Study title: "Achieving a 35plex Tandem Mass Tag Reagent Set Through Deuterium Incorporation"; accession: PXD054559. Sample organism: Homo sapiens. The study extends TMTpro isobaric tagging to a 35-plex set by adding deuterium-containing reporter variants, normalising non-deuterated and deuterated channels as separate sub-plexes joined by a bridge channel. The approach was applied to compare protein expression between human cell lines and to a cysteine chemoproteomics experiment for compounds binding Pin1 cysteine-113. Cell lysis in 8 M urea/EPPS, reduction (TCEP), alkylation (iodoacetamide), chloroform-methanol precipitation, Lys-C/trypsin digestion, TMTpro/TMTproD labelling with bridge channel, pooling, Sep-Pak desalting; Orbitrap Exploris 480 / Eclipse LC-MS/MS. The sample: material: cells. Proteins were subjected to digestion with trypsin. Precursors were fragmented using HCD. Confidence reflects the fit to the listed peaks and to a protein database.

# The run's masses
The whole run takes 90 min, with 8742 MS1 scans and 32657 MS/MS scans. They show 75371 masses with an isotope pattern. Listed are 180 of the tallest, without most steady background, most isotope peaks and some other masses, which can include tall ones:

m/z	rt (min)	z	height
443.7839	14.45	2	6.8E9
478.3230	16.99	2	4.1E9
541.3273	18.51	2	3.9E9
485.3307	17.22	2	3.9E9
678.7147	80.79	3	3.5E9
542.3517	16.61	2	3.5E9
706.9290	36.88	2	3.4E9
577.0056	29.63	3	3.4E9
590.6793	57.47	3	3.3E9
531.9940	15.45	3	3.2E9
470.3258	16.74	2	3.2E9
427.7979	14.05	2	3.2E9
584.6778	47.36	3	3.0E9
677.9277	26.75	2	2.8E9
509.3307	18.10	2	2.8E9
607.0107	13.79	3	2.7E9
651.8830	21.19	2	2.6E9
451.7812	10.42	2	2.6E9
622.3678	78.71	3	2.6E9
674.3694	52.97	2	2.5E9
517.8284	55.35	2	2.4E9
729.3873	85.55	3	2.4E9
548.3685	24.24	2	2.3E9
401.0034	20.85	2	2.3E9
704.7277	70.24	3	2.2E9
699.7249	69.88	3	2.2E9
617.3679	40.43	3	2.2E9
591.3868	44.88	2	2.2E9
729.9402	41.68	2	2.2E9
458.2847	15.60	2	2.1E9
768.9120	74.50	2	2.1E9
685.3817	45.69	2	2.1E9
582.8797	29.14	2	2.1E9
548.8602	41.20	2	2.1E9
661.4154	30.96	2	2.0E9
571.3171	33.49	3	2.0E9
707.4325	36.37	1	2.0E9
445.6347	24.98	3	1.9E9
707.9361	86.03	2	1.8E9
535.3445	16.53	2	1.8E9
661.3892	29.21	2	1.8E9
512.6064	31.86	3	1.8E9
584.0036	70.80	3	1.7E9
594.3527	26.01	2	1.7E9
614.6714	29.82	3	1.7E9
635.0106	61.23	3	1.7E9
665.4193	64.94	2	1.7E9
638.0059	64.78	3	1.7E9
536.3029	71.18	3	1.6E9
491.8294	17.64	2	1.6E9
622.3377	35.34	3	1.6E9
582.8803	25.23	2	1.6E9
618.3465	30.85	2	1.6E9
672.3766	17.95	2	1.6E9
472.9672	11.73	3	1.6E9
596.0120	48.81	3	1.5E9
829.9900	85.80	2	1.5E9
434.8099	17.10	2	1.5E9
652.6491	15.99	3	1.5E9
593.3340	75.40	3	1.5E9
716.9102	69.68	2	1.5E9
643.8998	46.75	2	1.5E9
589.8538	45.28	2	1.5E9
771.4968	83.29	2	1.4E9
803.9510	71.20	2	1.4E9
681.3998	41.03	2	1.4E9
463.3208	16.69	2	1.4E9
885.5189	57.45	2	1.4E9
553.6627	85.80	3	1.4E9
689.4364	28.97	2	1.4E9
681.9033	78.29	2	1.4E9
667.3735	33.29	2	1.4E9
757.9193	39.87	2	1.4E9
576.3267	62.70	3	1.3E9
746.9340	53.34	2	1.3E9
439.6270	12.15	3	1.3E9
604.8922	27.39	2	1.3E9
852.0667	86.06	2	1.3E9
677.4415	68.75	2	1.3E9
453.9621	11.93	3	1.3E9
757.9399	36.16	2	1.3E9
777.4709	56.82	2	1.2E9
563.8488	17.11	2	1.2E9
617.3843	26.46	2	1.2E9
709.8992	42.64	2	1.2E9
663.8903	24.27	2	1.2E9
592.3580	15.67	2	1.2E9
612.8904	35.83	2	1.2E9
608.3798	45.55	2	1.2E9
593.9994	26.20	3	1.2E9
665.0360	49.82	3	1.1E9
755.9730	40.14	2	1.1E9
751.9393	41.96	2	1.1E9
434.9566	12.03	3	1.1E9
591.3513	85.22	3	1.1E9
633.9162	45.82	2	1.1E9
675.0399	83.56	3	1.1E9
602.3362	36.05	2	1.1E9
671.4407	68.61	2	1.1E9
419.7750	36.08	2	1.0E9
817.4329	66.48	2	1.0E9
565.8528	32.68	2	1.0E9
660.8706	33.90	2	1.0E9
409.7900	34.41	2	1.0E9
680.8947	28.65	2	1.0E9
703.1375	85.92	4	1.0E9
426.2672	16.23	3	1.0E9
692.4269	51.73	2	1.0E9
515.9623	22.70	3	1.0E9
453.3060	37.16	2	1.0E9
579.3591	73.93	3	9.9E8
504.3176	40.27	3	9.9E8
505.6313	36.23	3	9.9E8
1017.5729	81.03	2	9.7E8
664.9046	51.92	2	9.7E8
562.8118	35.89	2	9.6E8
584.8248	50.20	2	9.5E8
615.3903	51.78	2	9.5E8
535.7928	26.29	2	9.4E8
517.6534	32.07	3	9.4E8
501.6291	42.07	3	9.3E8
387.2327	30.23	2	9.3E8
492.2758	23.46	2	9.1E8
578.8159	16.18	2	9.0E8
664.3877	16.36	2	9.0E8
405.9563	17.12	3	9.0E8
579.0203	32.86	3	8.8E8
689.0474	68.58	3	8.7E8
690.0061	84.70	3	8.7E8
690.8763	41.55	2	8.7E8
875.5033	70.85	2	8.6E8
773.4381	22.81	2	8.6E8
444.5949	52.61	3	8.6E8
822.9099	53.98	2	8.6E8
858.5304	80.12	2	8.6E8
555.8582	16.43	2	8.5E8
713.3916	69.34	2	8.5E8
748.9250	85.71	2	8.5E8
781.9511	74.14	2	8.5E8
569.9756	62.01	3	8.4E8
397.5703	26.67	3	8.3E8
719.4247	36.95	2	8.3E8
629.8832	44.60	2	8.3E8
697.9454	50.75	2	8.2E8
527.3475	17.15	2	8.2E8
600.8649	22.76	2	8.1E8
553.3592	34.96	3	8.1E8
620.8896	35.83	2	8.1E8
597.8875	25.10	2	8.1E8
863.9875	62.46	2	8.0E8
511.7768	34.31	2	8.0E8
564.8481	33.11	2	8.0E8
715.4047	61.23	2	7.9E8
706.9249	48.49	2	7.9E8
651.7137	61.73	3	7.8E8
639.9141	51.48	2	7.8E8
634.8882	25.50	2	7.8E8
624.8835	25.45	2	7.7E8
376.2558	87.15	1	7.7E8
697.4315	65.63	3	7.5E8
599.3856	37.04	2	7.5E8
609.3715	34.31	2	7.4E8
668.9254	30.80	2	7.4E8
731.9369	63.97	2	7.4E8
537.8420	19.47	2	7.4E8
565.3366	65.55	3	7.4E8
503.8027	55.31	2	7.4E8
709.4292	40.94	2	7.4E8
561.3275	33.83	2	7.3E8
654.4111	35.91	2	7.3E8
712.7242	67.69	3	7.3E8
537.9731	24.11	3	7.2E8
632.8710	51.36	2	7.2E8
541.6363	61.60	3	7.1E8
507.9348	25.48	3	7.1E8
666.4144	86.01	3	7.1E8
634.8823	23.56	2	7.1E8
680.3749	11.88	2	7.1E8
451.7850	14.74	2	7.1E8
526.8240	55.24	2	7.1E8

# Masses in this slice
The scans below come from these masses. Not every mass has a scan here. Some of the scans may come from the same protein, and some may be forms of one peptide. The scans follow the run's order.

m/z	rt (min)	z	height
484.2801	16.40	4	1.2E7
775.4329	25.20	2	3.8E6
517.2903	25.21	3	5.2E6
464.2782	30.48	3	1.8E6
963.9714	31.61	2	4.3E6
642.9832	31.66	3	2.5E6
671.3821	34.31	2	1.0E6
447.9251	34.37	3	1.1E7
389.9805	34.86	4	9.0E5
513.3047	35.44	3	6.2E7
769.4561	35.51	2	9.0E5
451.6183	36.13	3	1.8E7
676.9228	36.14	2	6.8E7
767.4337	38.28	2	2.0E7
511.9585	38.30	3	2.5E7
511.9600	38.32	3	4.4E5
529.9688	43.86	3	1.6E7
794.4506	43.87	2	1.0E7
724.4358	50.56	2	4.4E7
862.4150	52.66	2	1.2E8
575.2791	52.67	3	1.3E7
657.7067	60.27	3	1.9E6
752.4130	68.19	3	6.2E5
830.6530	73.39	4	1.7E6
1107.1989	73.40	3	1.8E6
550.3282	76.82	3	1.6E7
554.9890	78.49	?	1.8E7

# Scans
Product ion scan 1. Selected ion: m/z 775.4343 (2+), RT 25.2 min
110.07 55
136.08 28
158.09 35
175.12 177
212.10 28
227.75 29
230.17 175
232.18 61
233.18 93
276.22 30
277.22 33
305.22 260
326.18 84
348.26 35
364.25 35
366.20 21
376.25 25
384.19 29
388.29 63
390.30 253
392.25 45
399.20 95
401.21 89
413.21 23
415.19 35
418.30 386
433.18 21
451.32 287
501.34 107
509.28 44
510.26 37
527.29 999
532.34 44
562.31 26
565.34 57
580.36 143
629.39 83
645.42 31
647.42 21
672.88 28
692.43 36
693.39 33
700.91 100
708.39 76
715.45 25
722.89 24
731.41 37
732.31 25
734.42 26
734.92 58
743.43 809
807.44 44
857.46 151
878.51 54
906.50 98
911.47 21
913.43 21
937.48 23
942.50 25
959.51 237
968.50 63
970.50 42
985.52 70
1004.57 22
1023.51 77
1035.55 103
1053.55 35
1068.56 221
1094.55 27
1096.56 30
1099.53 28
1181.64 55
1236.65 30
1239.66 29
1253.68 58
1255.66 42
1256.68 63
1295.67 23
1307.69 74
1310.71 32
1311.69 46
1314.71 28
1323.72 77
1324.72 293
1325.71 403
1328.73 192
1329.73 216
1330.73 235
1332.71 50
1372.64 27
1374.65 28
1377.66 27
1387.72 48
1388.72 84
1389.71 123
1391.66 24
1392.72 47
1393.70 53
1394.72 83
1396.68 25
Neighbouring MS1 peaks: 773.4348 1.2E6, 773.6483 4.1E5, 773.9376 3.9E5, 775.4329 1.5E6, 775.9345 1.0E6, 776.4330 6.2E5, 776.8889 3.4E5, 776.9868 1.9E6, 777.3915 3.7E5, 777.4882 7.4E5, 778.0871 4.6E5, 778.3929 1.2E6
Assigned peaks: 136.08 is immonium Y, 305.22 is intact tag, 390.30 is a1, 418.30 is b1, 451.32 is y1, 501.34 is b2-CH4SO, 565.34 is b2, 580.36 is y2, 629.39 is b3-CH4SO, 693.39 is b3, 743.43 is y3, 807.44 is b4, 857.46 is y4, 906.50 is b5-CH4SO, 968.50 is y5-NH3, 970.50 is b5, 985.52 is y5, 1035.55 is b6-CH4SO, 1068.56 is y6-CH4SO, 1099.53 is b6
Proposed peptides:
* (tmtpro)-LM(ox)QNYEK(tmtpro), probability 99%

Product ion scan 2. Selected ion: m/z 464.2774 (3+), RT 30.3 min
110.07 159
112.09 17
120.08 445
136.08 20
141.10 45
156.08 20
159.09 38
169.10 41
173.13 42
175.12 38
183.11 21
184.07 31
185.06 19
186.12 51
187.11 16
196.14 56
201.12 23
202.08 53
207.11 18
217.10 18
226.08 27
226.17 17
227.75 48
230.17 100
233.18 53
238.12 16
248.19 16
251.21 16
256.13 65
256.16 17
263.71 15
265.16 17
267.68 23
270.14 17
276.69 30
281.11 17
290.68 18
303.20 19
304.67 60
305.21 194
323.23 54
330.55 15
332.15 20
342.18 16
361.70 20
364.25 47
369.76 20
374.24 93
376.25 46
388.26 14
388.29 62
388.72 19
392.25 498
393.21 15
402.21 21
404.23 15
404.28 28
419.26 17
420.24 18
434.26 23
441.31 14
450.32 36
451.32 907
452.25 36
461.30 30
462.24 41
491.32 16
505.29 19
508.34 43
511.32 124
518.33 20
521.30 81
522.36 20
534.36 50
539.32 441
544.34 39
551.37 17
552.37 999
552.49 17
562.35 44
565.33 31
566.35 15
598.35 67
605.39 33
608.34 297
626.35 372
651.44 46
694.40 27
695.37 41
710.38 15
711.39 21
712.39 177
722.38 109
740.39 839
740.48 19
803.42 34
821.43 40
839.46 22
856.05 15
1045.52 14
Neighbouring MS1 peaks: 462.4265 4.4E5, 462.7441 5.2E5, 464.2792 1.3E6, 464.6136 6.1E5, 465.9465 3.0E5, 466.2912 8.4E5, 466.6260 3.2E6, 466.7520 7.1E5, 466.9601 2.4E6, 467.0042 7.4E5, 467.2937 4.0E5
Assigned peaks: 120.08 is immonium F, 173.13 is int VT-CO, 183.11 is int VT-H2O, 184.07 is int SN-H2O, 201.12 is int VT, 202.08 is int SN, 226.17 is y1^2+, 267.68 is y2-H2O^2+, 276.69 is y2^2+, 305.21 is intact tag, 364.25 is a1, 374.24 is y4-H2O^2+, 392.25 is b1, 451.32 is y1, 511.32 is a2, 521.30 is b2-H2O, 534.36 is y2-H2O, 539.32 is b2, 552.37 is y2, 598.35 is a3, 608.34 is b3-H2O, 626.35 is b3, 651.44 is y3, 712.39 is a4, 722.38 is b4-H2O, 740.39 is b4, 839.46 is b5
Proposed peptides:
* (tmtpro)-SFSNVTK(tmtpro), probability 95%

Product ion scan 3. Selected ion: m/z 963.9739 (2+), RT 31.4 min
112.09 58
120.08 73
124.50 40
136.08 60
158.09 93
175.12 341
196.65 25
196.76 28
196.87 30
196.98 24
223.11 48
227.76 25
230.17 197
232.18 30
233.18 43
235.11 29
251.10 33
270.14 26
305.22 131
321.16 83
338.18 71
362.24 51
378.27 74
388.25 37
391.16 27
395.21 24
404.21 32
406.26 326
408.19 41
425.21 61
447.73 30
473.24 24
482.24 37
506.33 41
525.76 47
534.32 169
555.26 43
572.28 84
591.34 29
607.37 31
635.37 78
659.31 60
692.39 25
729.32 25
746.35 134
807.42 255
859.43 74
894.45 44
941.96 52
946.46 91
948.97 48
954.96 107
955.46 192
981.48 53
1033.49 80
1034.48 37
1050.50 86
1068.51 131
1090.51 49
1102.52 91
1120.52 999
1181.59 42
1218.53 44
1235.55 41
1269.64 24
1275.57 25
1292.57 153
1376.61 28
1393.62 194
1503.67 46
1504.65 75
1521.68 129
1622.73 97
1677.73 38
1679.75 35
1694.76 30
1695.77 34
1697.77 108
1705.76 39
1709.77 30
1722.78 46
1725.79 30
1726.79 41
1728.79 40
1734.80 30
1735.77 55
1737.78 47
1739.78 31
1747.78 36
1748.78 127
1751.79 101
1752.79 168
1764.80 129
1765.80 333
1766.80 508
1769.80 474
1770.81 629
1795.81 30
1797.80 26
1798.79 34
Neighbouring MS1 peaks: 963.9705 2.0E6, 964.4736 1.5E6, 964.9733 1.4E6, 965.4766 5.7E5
Assigned peaks: 112.09 is immonium R-NH3, 120.08 is immonium F, 136.08 is immonium Y, 158.09 is y1-NH3, 175.12 is y1, 223.11 is int SY-CO, 235.11 is int SF, 251.10 is int SY, 305.22 is intact tag, 321.16 is y2-NH3, 338.18 is y2, 378.27 is a1, 406.26 is b1, 408.19 is y3-NH3, 425.21 is y3, 506.33 is a2, 534.32 is b2, 555.26 is y4-NH3, 572.28 is y4, 607.37 is a3, 635.37 is b3, 659.31 is y5, 692.39 is b4, 729.32 is y6-NH3, 746.35 is y6, 807.42 is b5, 859.43 is y7, 894.45 is b6, 946.46 is y8, 954.96 is parent-H2O^2+, 955.46 is parent-NH3^2+, 981.48 is b7, 1033.49 is y9, 1050.50 is b8-H2O, 1068.51 is b8, 1102.52 is y10-H2O, 1120.52 is y10, 1181.59 is b9, 1218.53 is y11-NH3, 1235.55 is y11, 1292.57 is y12, 1393.62 is y13, 1503.67 is y14-H2O, 1504.65 is y14-NH3, 1521.68 is y14, 1734.80 is b14-H2O
Proposed peptides:
* (tmtpro)-TQTGDSSSISSFSYR, probability 99%

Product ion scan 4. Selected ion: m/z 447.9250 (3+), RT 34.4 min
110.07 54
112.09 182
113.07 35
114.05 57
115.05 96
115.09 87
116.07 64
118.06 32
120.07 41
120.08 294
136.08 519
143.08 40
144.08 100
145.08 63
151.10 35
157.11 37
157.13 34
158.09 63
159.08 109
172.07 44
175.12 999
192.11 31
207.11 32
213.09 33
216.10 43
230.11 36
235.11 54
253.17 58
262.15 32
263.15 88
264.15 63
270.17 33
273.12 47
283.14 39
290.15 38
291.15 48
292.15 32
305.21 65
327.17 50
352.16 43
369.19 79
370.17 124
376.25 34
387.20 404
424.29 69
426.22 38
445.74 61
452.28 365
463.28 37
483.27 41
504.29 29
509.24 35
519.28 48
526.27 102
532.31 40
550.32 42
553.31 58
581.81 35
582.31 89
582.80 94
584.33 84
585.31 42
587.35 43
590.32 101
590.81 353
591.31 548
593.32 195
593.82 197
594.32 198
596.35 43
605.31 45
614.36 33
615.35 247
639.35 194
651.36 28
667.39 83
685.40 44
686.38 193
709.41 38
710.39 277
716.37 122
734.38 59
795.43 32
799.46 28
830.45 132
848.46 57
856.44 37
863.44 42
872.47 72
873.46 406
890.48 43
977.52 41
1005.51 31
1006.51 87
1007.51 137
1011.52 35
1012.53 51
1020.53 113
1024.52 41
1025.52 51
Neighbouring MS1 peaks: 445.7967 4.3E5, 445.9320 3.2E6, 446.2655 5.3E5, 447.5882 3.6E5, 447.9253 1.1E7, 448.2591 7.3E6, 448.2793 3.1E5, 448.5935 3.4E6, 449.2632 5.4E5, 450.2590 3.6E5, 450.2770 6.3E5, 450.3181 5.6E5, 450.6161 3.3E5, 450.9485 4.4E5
Assigned peaks: 112.09 is immonium R-NH3, 120.08 is immonium F, 136.08 is immonium Y, 157.11 is y1-H2O, 158.09 is y1-NH3, 175.12 is y1, 207.11 is int YA-CO, 213.09 is int PD, 235.11 is int YA, 263.15 is y4-H2O^2+, 273.12 is y2-NH3, 290.15 is y2, 305.21 is intact tag, 369.19 is y3-H2O, 370.17 is y3-NH3, 387.20 is y3, 424.29 is a1, 445.74 is y7^2+, 452.28 is b1, 504.29 is int YALR, 526.27 is y4-NH3, 584.33 is b7^2+, 587.35 is a2, 615.35 is b2, 639.35 is y5-NH3, 686.38 is b3, 709.41 is y6-H2O, 710.39 is y6-NH3, 799.46 is b4, 872.47 is y7-H2O, 873.46 is y7-NH3, 890.48 is y7
Proposed peptides:
* (tmtpro)-FYALRPDR, probability 99%

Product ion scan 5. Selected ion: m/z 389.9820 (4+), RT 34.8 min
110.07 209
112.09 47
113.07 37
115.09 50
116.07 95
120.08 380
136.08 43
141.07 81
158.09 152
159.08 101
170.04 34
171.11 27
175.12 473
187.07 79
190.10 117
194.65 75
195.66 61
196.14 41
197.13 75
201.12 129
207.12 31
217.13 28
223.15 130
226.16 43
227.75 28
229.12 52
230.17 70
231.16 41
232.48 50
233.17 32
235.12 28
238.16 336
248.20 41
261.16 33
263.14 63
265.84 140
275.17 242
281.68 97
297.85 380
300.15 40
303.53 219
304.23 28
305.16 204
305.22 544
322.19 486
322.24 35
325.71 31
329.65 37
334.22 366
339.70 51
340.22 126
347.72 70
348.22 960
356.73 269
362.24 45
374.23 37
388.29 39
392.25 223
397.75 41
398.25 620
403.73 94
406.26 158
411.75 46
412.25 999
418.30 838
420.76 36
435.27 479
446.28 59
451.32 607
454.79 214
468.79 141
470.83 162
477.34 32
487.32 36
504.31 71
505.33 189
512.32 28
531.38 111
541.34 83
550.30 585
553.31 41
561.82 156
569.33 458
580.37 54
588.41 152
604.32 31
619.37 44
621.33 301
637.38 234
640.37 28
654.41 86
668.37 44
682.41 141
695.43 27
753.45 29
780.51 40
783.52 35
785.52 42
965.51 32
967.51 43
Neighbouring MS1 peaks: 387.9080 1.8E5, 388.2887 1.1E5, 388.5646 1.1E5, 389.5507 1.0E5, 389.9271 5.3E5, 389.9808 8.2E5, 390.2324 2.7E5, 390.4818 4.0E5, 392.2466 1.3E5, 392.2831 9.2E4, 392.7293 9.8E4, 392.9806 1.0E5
Assigned peaks: 110.07 is immonium H, 112.09 is immonium R-NH3, 120.08 is immonium F, 158.09 is y1-NH3, 159.08 is int AD-CO, 175.12 is y1, 187.07 is int AD, 201.12 is int DL-CO, 207.12 is int PH-CO, 229.12 is int DL, 231.16 is b1^2+, 232.48 is b3^3+, 233.17 is int LF-CO, 235.12 is int PH, 261.16 is int LF, 275.17 is b4^3+, 300.15 is int IAD, 305.16 is y2-NH3, 305.22 is intact tag, 322.19 is y2, 339.70 is b3-NH3^2+, 348.22 is b3^2+, 403.73 is b4-NH3^2+, 412.25 is b4^2+, 435.27 is y3, 468.79 is b5^2+, 504.31 is b6^2+, 541.34 is b2-NH3, 550.30 is y4, 553.31 is b7-NH3^2+, 561.82 is b7^2+, 621.33 is y5, 695.43 is b3
Proposed peptides:
* (tmtpro)-RPHQIADLFR, probability 99%

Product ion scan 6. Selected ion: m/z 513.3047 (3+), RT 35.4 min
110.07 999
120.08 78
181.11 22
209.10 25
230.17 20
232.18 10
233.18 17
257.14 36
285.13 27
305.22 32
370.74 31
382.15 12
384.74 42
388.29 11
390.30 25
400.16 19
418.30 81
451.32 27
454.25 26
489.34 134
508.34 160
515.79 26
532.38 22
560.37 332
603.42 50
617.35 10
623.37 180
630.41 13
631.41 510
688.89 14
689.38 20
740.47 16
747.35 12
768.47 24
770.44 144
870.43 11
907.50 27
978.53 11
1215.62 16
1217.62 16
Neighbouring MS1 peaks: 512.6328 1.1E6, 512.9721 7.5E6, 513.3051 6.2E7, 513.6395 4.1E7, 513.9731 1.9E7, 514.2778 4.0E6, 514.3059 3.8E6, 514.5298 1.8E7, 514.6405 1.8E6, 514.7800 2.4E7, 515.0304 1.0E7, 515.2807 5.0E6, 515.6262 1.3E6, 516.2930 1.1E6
Assigned peaks: 110.07 is immonium H, 120.08 is immonium F, 181.11 is int AH-CO, 209.10 is int AH, 257.14 is int HF-CO, 285.13 is int HF, 305.22 is intact tag, 384.74 is b5^2+, 390.30 is a1, 400.16 is int HFD, 418.30 is b1, 451.32 is y1, 454.25 is y5^2+, 489.34 is b2, 508.34 is y2, 515.79 is b7^2+, 532.38 is a3, 560.37 is b3, 603.42 is a4, 623.37 is y3, 631.41 is b4, 740.47 is a5, 768.47 is b5, 770.44 is y4, 907.50 is y5, 978.53 is y6
Proposed peptides:
* (tmtpro)-LAAAHFDGK(tmtpro), probability 99%

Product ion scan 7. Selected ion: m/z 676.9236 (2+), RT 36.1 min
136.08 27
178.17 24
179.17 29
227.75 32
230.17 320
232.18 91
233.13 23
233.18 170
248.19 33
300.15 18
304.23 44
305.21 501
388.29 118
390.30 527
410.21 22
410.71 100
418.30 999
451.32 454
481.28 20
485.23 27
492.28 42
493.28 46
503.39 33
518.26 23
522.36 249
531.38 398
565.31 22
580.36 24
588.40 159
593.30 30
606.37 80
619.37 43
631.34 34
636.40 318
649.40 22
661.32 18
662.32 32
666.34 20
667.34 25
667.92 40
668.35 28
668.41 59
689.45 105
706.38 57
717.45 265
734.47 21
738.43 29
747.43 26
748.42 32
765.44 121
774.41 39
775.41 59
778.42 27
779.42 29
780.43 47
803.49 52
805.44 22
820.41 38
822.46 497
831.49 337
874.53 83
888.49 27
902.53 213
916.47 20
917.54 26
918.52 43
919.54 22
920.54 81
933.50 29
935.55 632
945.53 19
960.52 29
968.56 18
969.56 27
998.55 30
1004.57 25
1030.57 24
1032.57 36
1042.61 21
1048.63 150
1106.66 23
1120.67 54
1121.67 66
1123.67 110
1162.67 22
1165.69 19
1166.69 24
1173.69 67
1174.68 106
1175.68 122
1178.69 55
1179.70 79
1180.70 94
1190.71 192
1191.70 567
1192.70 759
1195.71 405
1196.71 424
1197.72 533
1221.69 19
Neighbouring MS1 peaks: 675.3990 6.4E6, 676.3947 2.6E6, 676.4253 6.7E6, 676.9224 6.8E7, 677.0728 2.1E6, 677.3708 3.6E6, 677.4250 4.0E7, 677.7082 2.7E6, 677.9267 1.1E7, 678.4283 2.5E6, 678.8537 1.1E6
Assigned peaks: 300.15 is int LGE, 305.21 is intact tag, 390.30 is a1, 418.30 is b1, 451.32 is y1, 503.39 is a2, 522.36 is y2, 531.38 is b2, 588.40 is b3, 619.37 is y3-NH3, 636.40 is y3, 667.92 is parent-H2O^2+, 668.41 is parent-NH3^2+, 689.45 is a4, 717.45 is b4, 747.43 is y4-H2O, 748.42 is y4-NH3, 765.44 is y4, 803.49 is a5, 805.44 is y5-NH3, 822.46 is y5, 831.49 is b5, 874.53 is a6, 902.53 is b6, 917.54 is y6-H2O, 918.52 is y6-NH3, 935.55 is y6
Proposed peptides:
* (tmtpro)-ILGENAK(tmtpro), probability 99%

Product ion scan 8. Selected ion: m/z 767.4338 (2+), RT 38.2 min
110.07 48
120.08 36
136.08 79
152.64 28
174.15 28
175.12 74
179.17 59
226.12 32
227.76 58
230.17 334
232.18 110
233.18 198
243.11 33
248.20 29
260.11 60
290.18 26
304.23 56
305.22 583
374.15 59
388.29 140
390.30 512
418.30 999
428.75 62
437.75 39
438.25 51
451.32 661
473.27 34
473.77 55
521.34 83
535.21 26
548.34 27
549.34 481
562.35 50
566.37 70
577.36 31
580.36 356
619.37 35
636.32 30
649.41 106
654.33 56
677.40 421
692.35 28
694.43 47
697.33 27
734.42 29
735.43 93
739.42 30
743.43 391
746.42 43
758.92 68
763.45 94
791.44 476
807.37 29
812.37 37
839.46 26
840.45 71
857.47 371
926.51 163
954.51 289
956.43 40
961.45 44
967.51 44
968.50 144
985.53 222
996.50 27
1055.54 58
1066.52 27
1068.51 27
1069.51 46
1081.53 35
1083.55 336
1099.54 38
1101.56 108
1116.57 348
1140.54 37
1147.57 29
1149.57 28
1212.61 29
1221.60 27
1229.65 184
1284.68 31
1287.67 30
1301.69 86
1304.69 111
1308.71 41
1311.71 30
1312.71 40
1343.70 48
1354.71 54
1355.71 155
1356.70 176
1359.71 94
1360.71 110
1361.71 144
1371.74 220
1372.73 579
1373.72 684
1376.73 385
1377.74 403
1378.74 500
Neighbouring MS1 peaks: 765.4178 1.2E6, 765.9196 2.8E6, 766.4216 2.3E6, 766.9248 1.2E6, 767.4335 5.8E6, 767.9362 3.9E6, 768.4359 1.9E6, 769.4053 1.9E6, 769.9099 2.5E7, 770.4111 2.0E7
Compared with scan 1, the neutral mass is about 16.00 Da lighter. The peaks in common include that scan's b1, y1, y2, y3, y4 and y5. Shifted by that mass: scan 1's b2 to 549.34, b3 to 677.40, b4 to 791.44, b5 to 954.51, b6 to 1083.55.
Assigned peaks: 136.08 is immonium Y, 243.11 is int QN, 260.11 is int MQ, 305.22 is intact tag, 374.15 is int MQN, 390.30 is a1, 418.30 is b1, 451.32 is y1, 521.34 is a2, 535.21 is int QNYE, 549.34 is b2, 562.35 is y2-H2O, 580.36 is y2, 649.41 is a3, 677.40 is b3, 743.43 is y3, 758.92 is parent-NH3^2+, 763.45 is a4, 791.44 is b4, 839.46 is y4-H2O, 840.45 is y4-NH3, 857.47 is y4, 926.51 is a5, 954.51 is b5, 967.51 is y5-H2O, 968.50 is y5-NH3, 985.53 is y5, 1066.52 is b6-NH3, 1083.55 is b6, 1099.54 is y6-NH3, 1116.57 is y6
Proposed peptides:
* (tmtpro)-LMQNYEK(tmtpro), probability 99%

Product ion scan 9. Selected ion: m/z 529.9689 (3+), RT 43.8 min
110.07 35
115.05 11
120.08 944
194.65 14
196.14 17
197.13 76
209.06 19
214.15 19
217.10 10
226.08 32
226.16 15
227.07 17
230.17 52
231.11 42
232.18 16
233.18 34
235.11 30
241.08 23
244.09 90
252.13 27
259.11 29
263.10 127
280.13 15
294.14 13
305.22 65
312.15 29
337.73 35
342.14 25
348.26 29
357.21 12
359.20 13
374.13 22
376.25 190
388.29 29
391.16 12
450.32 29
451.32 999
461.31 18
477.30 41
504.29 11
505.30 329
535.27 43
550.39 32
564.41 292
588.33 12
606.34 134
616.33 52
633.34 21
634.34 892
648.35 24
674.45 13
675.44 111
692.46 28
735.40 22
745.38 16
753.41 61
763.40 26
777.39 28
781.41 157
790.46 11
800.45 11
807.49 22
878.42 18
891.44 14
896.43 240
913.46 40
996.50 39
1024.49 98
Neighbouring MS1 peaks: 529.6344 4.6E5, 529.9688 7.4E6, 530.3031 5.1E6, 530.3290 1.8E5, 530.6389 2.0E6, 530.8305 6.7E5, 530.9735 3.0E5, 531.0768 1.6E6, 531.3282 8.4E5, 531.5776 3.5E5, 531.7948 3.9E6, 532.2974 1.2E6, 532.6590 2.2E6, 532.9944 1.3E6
Assigned peaks: 120.08 is immonium F, 226.16 is y1^2+, 235.11 is int FD-CO, 244.09 is int DQ, 263.10 is int FD, 305.22 is intact tag, 348.26 is a1, 376.25 is b1, 391.16 is int FDQ, 451.32 is y1, 477.30 is a2, 505.30 is b2, 564.41 is y2, 606.34 is a3, 616.33 is b3-H2O, 634.34 is b3, 674.45 is y3-H2O, 675.44 is y3-NH3, 692.46 is y3, 753.41 is a4, 763.40 is b4-H2O, 781.41 is b4, 790.46 is y4-NH3, 807.49 is y4, 878.42 is b5-H2O, 896.43 is b5, 996.50 is a6, 1024.49 is b6
Proposed peptides:
* (tmtpro)-AEEFDQIK(tmtpro), probability 99%

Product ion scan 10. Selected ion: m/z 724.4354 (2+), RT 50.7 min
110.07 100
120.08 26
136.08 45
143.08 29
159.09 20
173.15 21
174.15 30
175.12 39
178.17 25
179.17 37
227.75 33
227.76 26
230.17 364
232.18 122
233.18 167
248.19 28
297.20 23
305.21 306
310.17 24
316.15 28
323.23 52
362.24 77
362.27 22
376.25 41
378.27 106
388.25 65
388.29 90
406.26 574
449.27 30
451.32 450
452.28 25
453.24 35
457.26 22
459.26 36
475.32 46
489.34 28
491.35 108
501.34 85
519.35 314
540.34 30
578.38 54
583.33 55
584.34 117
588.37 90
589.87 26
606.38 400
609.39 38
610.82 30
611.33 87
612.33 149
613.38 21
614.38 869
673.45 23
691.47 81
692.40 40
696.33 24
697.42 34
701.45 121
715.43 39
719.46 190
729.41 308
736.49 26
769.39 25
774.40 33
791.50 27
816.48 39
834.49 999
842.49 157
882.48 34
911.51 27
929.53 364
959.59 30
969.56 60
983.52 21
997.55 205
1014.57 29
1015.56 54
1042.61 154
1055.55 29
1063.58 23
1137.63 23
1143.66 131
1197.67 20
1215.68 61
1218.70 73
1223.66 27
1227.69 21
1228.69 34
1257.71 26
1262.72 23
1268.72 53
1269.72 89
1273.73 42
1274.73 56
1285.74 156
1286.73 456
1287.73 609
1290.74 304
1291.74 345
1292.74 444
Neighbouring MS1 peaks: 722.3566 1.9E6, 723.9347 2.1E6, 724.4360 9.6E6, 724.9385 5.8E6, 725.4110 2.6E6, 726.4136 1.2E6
Assigned peaks: 136.08 is immonium Y, 305.21 is intact tag, 316.15 is int SLD, 378.27 is a1, 406.26 is b1, 451.32 is y1, 491.35 is a2, 501.34 is b2-H2O, 519.35 is b2, 578.38 is a3, 588.37 is b3-H2O, 606.38 is b3, 614.38 is y2, 691.47 is a4, 701.45 is b4-H2O, 715.43 is parent-H2O^2+, 719.46 is b4, 729.41 is y3, 816.48 is b5-H2O, 834.49 is b5, 842.49 is y4, 911.51 is y5-H2O, 929.53 is y5, 969.56 is a6, 997.55 is b6, 1042.61 is y6
Proposed peptides:
* (tmtpro)-TISLDYK(tmtpro), probability 99%

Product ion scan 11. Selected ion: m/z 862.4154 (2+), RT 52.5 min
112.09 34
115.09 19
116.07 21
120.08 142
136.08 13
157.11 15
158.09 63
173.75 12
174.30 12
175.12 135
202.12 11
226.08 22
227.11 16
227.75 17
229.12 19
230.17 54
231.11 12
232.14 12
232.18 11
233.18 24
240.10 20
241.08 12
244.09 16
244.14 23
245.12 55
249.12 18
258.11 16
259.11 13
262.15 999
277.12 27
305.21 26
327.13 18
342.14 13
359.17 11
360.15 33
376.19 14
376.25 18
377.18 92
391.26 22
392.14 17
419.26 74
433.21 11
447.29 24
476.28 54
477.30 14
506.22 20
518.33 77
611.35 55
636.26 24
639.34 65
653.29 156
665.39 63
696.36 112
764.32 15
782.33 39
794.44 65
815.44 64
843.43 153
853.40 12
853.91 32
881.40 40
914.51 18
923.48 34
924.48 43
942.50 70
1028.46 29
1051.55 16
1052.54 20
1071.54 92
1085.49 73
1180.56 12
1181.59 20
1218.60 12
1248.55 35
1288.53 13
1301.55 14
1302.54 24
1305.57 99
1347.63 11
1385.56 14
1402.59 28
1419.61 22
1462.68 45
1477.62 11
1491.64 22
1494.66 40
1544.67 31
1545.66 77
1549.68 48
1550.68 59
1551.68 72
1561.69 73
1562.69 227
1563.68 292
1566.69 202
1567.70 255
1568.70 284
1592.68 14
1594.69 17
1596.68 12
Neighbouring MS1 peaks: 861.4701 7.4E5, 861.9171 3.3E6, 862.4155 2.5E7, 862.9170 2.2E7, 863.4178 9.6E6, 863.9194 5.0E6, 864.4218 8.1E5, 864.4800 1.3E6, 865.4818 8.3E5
Assigned peaks: 112.09 is immonium R-NH3, 120.08 is immonium F, 136.08 is immonium Y, 157.11 is y1-H2O, 158.09 is y1-NH3, 175.12 is y1, 229.12 is int VE, 244.14 is y2-H2O, 245.12 is y2-NH3, 249.12 is int EF-CO, 259.11 is int EF-H2O, 262.15 is y2, 277.12 is int EF, 305.21 is intact tag, 359.17 is y3-H2O, 360.15 is y3-NH3, 376.19 is int FVE, 377.18 is y3, 391.26 is a1, 392.14 is int FED, 419.26 is b1, 433.21 is int GFVE, 476.28 is b2, 506.22 is y4, 611.35 is a3, 636.26 is y5-NH3, 639.34 is b3, 653.29 is y5, 696.36 is b4, 764.32 is y6-H2O, 782.33 is y6, 815.44 is a5, 843.43 is b5, 853.40 is parent-H2O^2+, 853.91 is parent-NH3^2+, 881.40 is y7, 914.51 is a6, 924.48 is b6-H2O, 942.50 is b6, 1028.46 is y8, 1071.54 is b7, 1085.49 is y9, 1218.60 is b8, 1248.55 is y10, 1288.53 is y11-NH3, 1305.57 is y11, 1462.68 is b10
Proposed peptides:
* (tmtpro)-NGYGFVEFEDSR, probability 99%

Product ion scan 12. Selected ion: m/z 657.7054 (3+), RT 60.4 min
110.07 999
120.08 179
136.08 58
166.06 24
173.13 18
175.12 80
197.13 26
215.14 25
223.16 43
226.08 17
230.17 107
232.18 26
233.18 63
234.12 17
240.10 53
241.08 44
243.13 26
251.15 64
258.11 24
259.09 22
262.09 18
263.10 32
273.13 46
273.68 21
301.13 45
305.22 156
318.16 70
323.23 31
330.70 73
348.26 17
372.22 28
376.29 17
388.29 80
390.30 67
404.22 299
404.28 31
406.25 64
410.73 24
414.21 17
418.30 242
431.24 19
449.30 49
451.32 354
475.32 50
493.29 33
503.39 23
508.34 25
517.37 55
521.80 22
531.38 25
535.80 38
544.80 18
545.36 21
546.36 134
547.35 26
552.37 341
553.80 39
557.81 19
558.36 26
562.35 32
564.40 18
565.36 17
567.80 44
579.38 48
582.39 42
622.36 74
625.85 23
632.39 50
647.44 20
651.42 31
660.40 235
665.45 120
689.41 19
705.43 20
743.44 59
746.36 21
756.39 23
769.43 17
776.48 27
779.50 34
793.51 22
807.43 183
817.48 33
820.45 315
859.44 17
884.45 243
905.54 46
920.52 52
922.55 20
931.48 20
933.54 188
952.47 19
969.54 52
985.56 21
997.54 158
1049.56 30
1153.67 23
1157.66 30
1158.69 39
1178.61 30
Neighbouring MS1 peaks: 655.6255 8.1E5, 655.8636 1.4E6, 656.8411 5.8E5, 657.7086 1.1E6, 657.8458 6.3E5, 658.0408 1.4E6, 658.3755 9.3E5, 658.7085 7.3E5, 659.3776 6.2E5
Assigned peaks: 305.22 is intact tag, 390.30 is a1, 418.30 is b1, 451.32 is y1, 546.36 is b2, 552.37 is y2, 647.44 is y3-H2O, 660.40 is b3, 665.45 is y3, 743.44 is b4-CH4SO, 776.48 is y4-NH3, 793.51 is y4, 807.43 is b4, 920.52 is b5, 922.55 is y5, 985.56 is b6-CH4SO, 1049.56 is b6, 1178.61 is b7
Proposed peptides:
* (tmtpro)-LQNM(ox)LEEQLTK(tmtpro), probability 99%

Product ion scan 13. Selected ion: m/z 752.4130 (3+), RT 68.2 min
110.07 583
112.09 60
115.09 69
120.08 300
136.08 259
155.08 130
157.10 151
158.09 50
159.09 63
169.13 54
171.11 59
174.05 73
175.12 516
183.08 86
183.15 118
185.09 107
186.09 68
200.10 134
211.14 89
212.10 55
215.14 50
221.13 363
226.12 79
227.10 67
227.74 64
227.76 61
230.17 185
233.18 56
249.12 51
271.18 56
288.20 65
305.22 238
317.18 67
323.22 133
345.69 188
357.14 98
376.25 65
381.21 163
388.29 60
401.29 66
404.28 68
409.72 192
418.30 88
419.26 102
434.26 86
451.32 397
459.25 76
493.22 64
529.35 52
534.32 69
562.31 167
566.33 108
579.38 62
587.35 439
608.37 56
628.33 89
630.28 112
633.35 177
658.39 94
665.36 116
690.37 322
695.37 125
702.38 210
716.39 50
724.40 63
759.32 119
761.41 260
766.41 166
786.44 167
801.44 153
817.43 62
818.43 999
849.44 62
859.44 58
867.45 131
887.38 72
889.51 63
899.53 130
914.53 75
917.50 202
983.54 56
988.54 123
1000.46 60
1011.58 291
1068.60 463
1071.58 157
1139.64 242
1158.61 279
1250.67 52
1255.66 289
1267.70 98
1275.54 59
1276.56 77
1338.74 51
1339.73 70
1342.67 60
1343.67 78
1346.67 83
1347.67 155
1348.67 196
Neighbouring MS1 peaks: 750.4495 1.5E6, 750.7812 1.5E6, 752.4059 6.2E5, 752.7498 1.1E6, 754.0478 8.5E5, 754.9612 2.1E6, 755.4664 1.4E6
Assigned peaks: 112.09 is immonium R-NH3, 158.09 is y1-NH3, 175.12 is y1, 186.09 is int GAG, 200.10 is int GAA, 226.12 is int AGP, 271.18 is y2-NH3, 288.20 is y2, 305.22 is intact tag, 401.29 is y3, 434.26 is b1, 534.32 is a3, 562.31 is b3, 587.35 is y5, 633.35 is b4, 690.37 is b5, 702.38 is y6, 761.41 is b6, 801.44 is y7, 818.43 is b7, 889.51 is a8, 914.53 is y8, 917.50 is b8, 988.54 is b9, 1011.58 is y9, 1068.60 is y10, 1139.64 is y11, 1250.67 is y12-NH3, 1267.70 is y12, 1338.74 is y13, 1339.73 is y13 isotope
Proposed peptides:
* (tmtpro)-EGAAGAGVAQAGPLVDGELLR, probability 99%

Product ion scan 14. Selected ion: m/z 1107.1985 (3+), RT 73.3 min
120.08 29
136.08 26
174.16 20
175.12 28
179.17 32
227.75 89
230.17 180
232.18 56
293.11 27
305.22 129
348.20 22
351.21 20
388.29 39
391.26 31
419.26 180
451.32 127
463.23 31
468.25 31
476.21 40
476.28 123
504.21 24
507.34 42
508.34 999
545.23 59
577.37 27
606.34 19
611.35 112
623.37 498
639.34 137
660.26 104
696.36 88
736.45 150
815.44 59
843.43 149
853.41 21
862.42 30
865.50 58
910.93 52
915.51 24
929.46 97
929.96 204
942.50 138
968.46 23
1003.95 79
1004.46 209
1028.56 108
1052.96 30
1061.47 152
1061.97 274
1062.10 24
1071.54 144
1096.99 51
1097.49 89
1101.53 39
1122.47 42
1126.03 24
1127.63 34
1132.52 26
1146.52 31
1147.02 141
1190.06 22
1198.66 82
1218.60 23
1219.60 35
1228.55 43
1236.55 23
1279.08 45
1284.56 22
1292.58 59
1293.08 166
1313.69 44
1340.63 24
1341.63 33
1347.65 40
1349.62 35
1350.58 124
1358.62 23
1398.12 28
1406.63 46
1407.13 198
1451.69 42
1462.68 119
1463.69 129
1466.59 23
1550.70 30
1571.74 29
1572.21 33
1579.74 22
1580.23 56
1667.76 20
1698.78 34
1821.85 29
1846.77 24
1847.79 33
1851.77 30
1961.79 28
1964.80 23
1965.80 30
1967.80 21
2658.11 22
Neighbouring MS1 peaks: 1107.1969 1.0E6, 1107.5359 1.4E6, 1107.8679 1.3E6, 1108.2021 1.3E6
Against scan 11, this peptide measures about 1595.76 Da heavier. Shared peaks include that scan's b2, b3, b4, b5, b6, b7, b8 and b10.
Assigned peaks: 120.08 is immonium F, 136.08 is immonium Y, 293.11 is int YE, 305.22 is intact tag, 391.26 is a1, 419.26 is b1, 451.32 is y1, 476.28 is b2, 508.34 is y2, 606.34 is y3-NH3, 611.35 is a3, 623.37 is y3, 639.34 is b3, 696.36 is b4, 736.45 is y4, 815.44 is a5, 843.43 is b5, 853.41 is b12^2+, 865.50 is y5, 910.93 is b13^2+, 929.46 is y14^2+, 929.96 is y14^2+ isotope, 942.50 is b6, 1003.95 is b15^2+, 1028.56 is y6, 1052.96 is b16-NH3^2+, 1061.47 is b16^2+, 1061.97 is b16^2+ isotope, 1071.54 is b7, 1096.99 is b17^2+, 1097.49 is b17^2+ isotope, 1101.53 is parent-NH3^3+, 1127.63 is y7, 1146.52 is b18^2+, 1198.66 is y8, 1218.60 is b8, 1292.58 is b20^2+, 1293.08 is b20^2+ isotope, 1313.69 is y9, 1347.65 is b9, 1398.12 is b22-NH3^2+, 1406.63 is b22^2+, 1462.68 is b10, 1463.69 is b10 isotope
Proposed peptides:
* (tmtpro)-NGYGFVEFEDSRDADDAVYELN(deam)GK(tmtpro), probability 99%

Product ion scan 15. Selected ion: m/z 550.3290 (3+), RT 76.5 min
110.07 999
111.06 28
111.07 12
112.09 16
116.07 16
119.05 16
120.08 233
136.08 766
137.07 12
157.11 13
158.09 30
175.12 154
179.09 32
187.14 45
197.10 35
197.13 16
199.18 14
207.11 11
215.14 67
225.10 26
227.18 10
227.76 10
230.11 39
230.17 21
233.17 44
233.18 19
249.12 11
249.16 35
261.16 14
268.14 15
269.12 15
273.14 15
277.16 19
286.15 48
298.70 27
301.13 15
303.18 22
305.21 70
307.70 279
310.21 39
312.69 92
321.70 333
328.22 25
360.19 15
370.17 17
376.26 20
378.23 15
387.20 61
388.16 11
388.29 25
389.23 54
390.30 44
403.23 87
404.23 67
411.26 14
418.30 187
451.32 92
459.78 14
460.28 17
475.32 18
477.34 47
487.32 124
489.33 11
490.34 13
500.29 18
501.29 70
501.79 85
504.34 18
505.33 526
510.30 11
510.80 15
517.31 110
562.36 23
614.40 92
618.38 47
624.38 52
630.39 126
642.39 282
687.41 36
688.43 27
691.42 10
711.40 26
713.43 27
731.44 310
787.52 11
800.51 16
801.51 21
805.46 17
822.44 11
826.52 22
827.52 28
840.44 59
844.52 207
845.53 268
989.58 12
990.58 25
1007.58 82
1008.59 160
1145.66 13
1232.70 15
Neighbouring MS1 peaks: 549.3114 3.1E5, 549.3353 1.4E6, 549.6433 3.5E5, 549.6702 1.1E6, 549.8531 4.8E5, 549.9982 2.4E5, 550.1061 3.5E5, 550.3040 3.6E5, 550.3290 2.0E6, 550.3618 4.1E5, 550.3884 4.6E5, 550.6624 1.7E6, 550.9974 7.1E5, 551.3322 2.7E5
Assigned peaks: 110.07 is immonium H, 112.09 is immonium R-NH3, 136.08 is immonium Y, 157.11 is y1-H2O, 158.09 is y1-NH3, 175.12 is y1, 187.14 is int LT-CO, 197.10 is int SH-CO, 197.13 is int LT-H2O, 199.18 is int LL-CO, 215.14 is int LT, 225.10 is int SH, 227.18 is int LL, 230.11 is int TQ, 249.16 is int YL-CO, 273.14 is int HY-CO, 277.16 is int YL, 286.15 is y2-NH3, 301.13 is int HY, 303.18 is y2, 305.21 is intact tag, 310.21 is int LTL-H2O, 312.69 is b3-H2O^2+, 321.70 is b3^2+, 328.22 is int LTL, 387.20 is y3-NH3, 388.16 is int SHY, 390.30 is a1, 403.23 is b4^2+, 404.23 is y3, 418.30 is b1, 459.78 is b5^2+, 477.34 is a2, 487.32 is b2-H2O, 500.29 is y4-NH3, 501.29 is b6-H2O^2+, 501.79 is b6-H2O^2+ isotope, 505.33 is b2, 510.30 is b6^2+, 517.31 is y4, 614.40 is a3, 624.38 is b3-H2O, 630.39 is y5, 642.39 is b3, 713.43 is y6-H2O, 731.44 is y6, 805.46 is b4, 826.52 is y7-H2O, 844.52 is y7, 989.58 is y8-H2O, 1007.58 is y8
Proposed peptides:
* (tmtpro)-LSHYLTLLTQR, probability 99%

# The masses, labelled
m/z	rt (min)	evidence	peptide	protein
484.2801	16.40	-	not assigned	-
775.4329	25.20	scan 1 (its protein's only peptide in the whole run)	(tmtpro)-LM(ox)QNYEK(tmtpro)	DDX10 (rests on one peptide)
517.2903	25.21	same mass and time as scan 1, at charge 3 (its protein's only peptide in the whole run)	(tmtpro)-LM(ox)QNYEK(tmtpro)	DDX10 (rests on one peptide)
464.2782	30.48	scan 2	(tmtpro)-SFSNVTK(tmtpro)	ASCC3
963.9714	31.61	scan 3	(tmtpro)-TQTGDSSSISSFSYR	GRIPAP1
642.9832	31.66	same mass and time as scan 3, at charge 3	(tmtpro)-TQTGDSSSISSFSYR	GRIPAP1
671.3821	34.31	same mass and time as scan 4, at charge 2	(tmtpro)-FYALRPDR	NMRAL1
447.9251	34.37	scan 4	(tmtpro)-FYALRPDR	NMRAL1
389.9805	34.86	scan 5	(tmtpro)-RPHQIADLFR	MTARC1
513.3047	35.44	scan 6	(tmtpro)-LAAAHFDGK(tmtpro)	NMRAL1
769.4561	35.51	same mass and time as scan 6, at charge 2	(tmtpro)-LAAAHFDGK(tmtpro)	NMRAL1
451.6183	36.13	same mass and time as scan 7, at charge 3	(tmtpro)-ILGENAK(tmtpro)	ASCC3
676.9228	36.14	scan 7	(tmtpro)-ILGENAK(tmtpro)	ASCC3
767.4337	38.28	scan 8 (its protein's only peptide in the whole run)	(tmtpro)-LMQNYEK(tmtpro)	DDX10 (rests on one peptide)
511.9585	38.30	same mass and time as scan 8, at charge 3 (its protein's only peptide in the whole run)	(tmtpro)-LMQNYEK(tmtpro)	DDX10 (rests on one peptide)
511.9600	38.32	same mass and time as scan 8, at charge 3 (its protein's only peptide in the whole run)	(tmtpro)-LMQNYEK(tmtpro)	DDX10 (rests on one peptide)
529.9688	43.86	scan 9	(tmtpro)-AEEFDQIK(tmtpro)	ASCC3
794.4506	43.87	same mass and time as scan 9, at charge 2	(tmtpro)-AEEFDQIK(tmtpro)	ASCC3
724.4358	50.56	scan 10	(tmtpro)-TISLDYK(tmtpro)	ASCC3
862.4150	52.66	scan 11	(tmtpro)-NGYGFVEFEDSR	SRSF6
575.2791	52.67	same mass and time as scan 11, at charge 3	(tmtpro)-NGYGFVEFEDSR	SRSF6
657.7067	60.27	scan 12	(tmtpro)-LQNM(ox)LEEQLTK(tmtpro)	GRIPAP1
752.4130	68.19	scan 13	(tmtpro)-EGAAGAGVAQAGPLVDGELLR	GRIPAP1
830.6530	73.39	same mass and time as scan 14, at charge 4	(tmtpro)-NGYGFVEFEDSRDADDAVYELN(deam)GK(tmtpro)	SRSF6
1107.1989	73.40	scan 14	(tmtpro)-NGYGFVEFEDSRDADDAVYELN(deam)GK(tmtpro)	SRSF6
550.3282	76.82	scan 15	(tmtpro)-LSHYLTLLTQR	ASCC3
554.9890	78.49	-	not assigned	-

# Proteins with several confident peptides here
- Scans 2, 7, 9, 10 and 15: 5 peptides of Activating signal cointegrator 1 complex subunit 3 (ASCC3, Q8N3C0). These scans cover residues 12-18, 191-197, 313-319, 873-883 and 1018-1025 of its 2202 residues.
- Scans 3, 12 and 13: 3 peptides of GRIP1-associated protein 1 (GRIPAP1, Q4V328). These scans cover residues 119-139, 659-673 and 795-805 of its 841 residues.
- Scans 4 and 6: 2 peptides of NmrA-like family domain-containing protein 1 (NMRAL1, Q9HBL8). These scans cover residues 125-133 and 263-270 of its 299 residues.
- Scans 11 and 14: 2 peptides of Serine/arginine-rich splicing factor 6 (SRSF6, Q13247). These scans cover residues 35-58 of its 344 residues.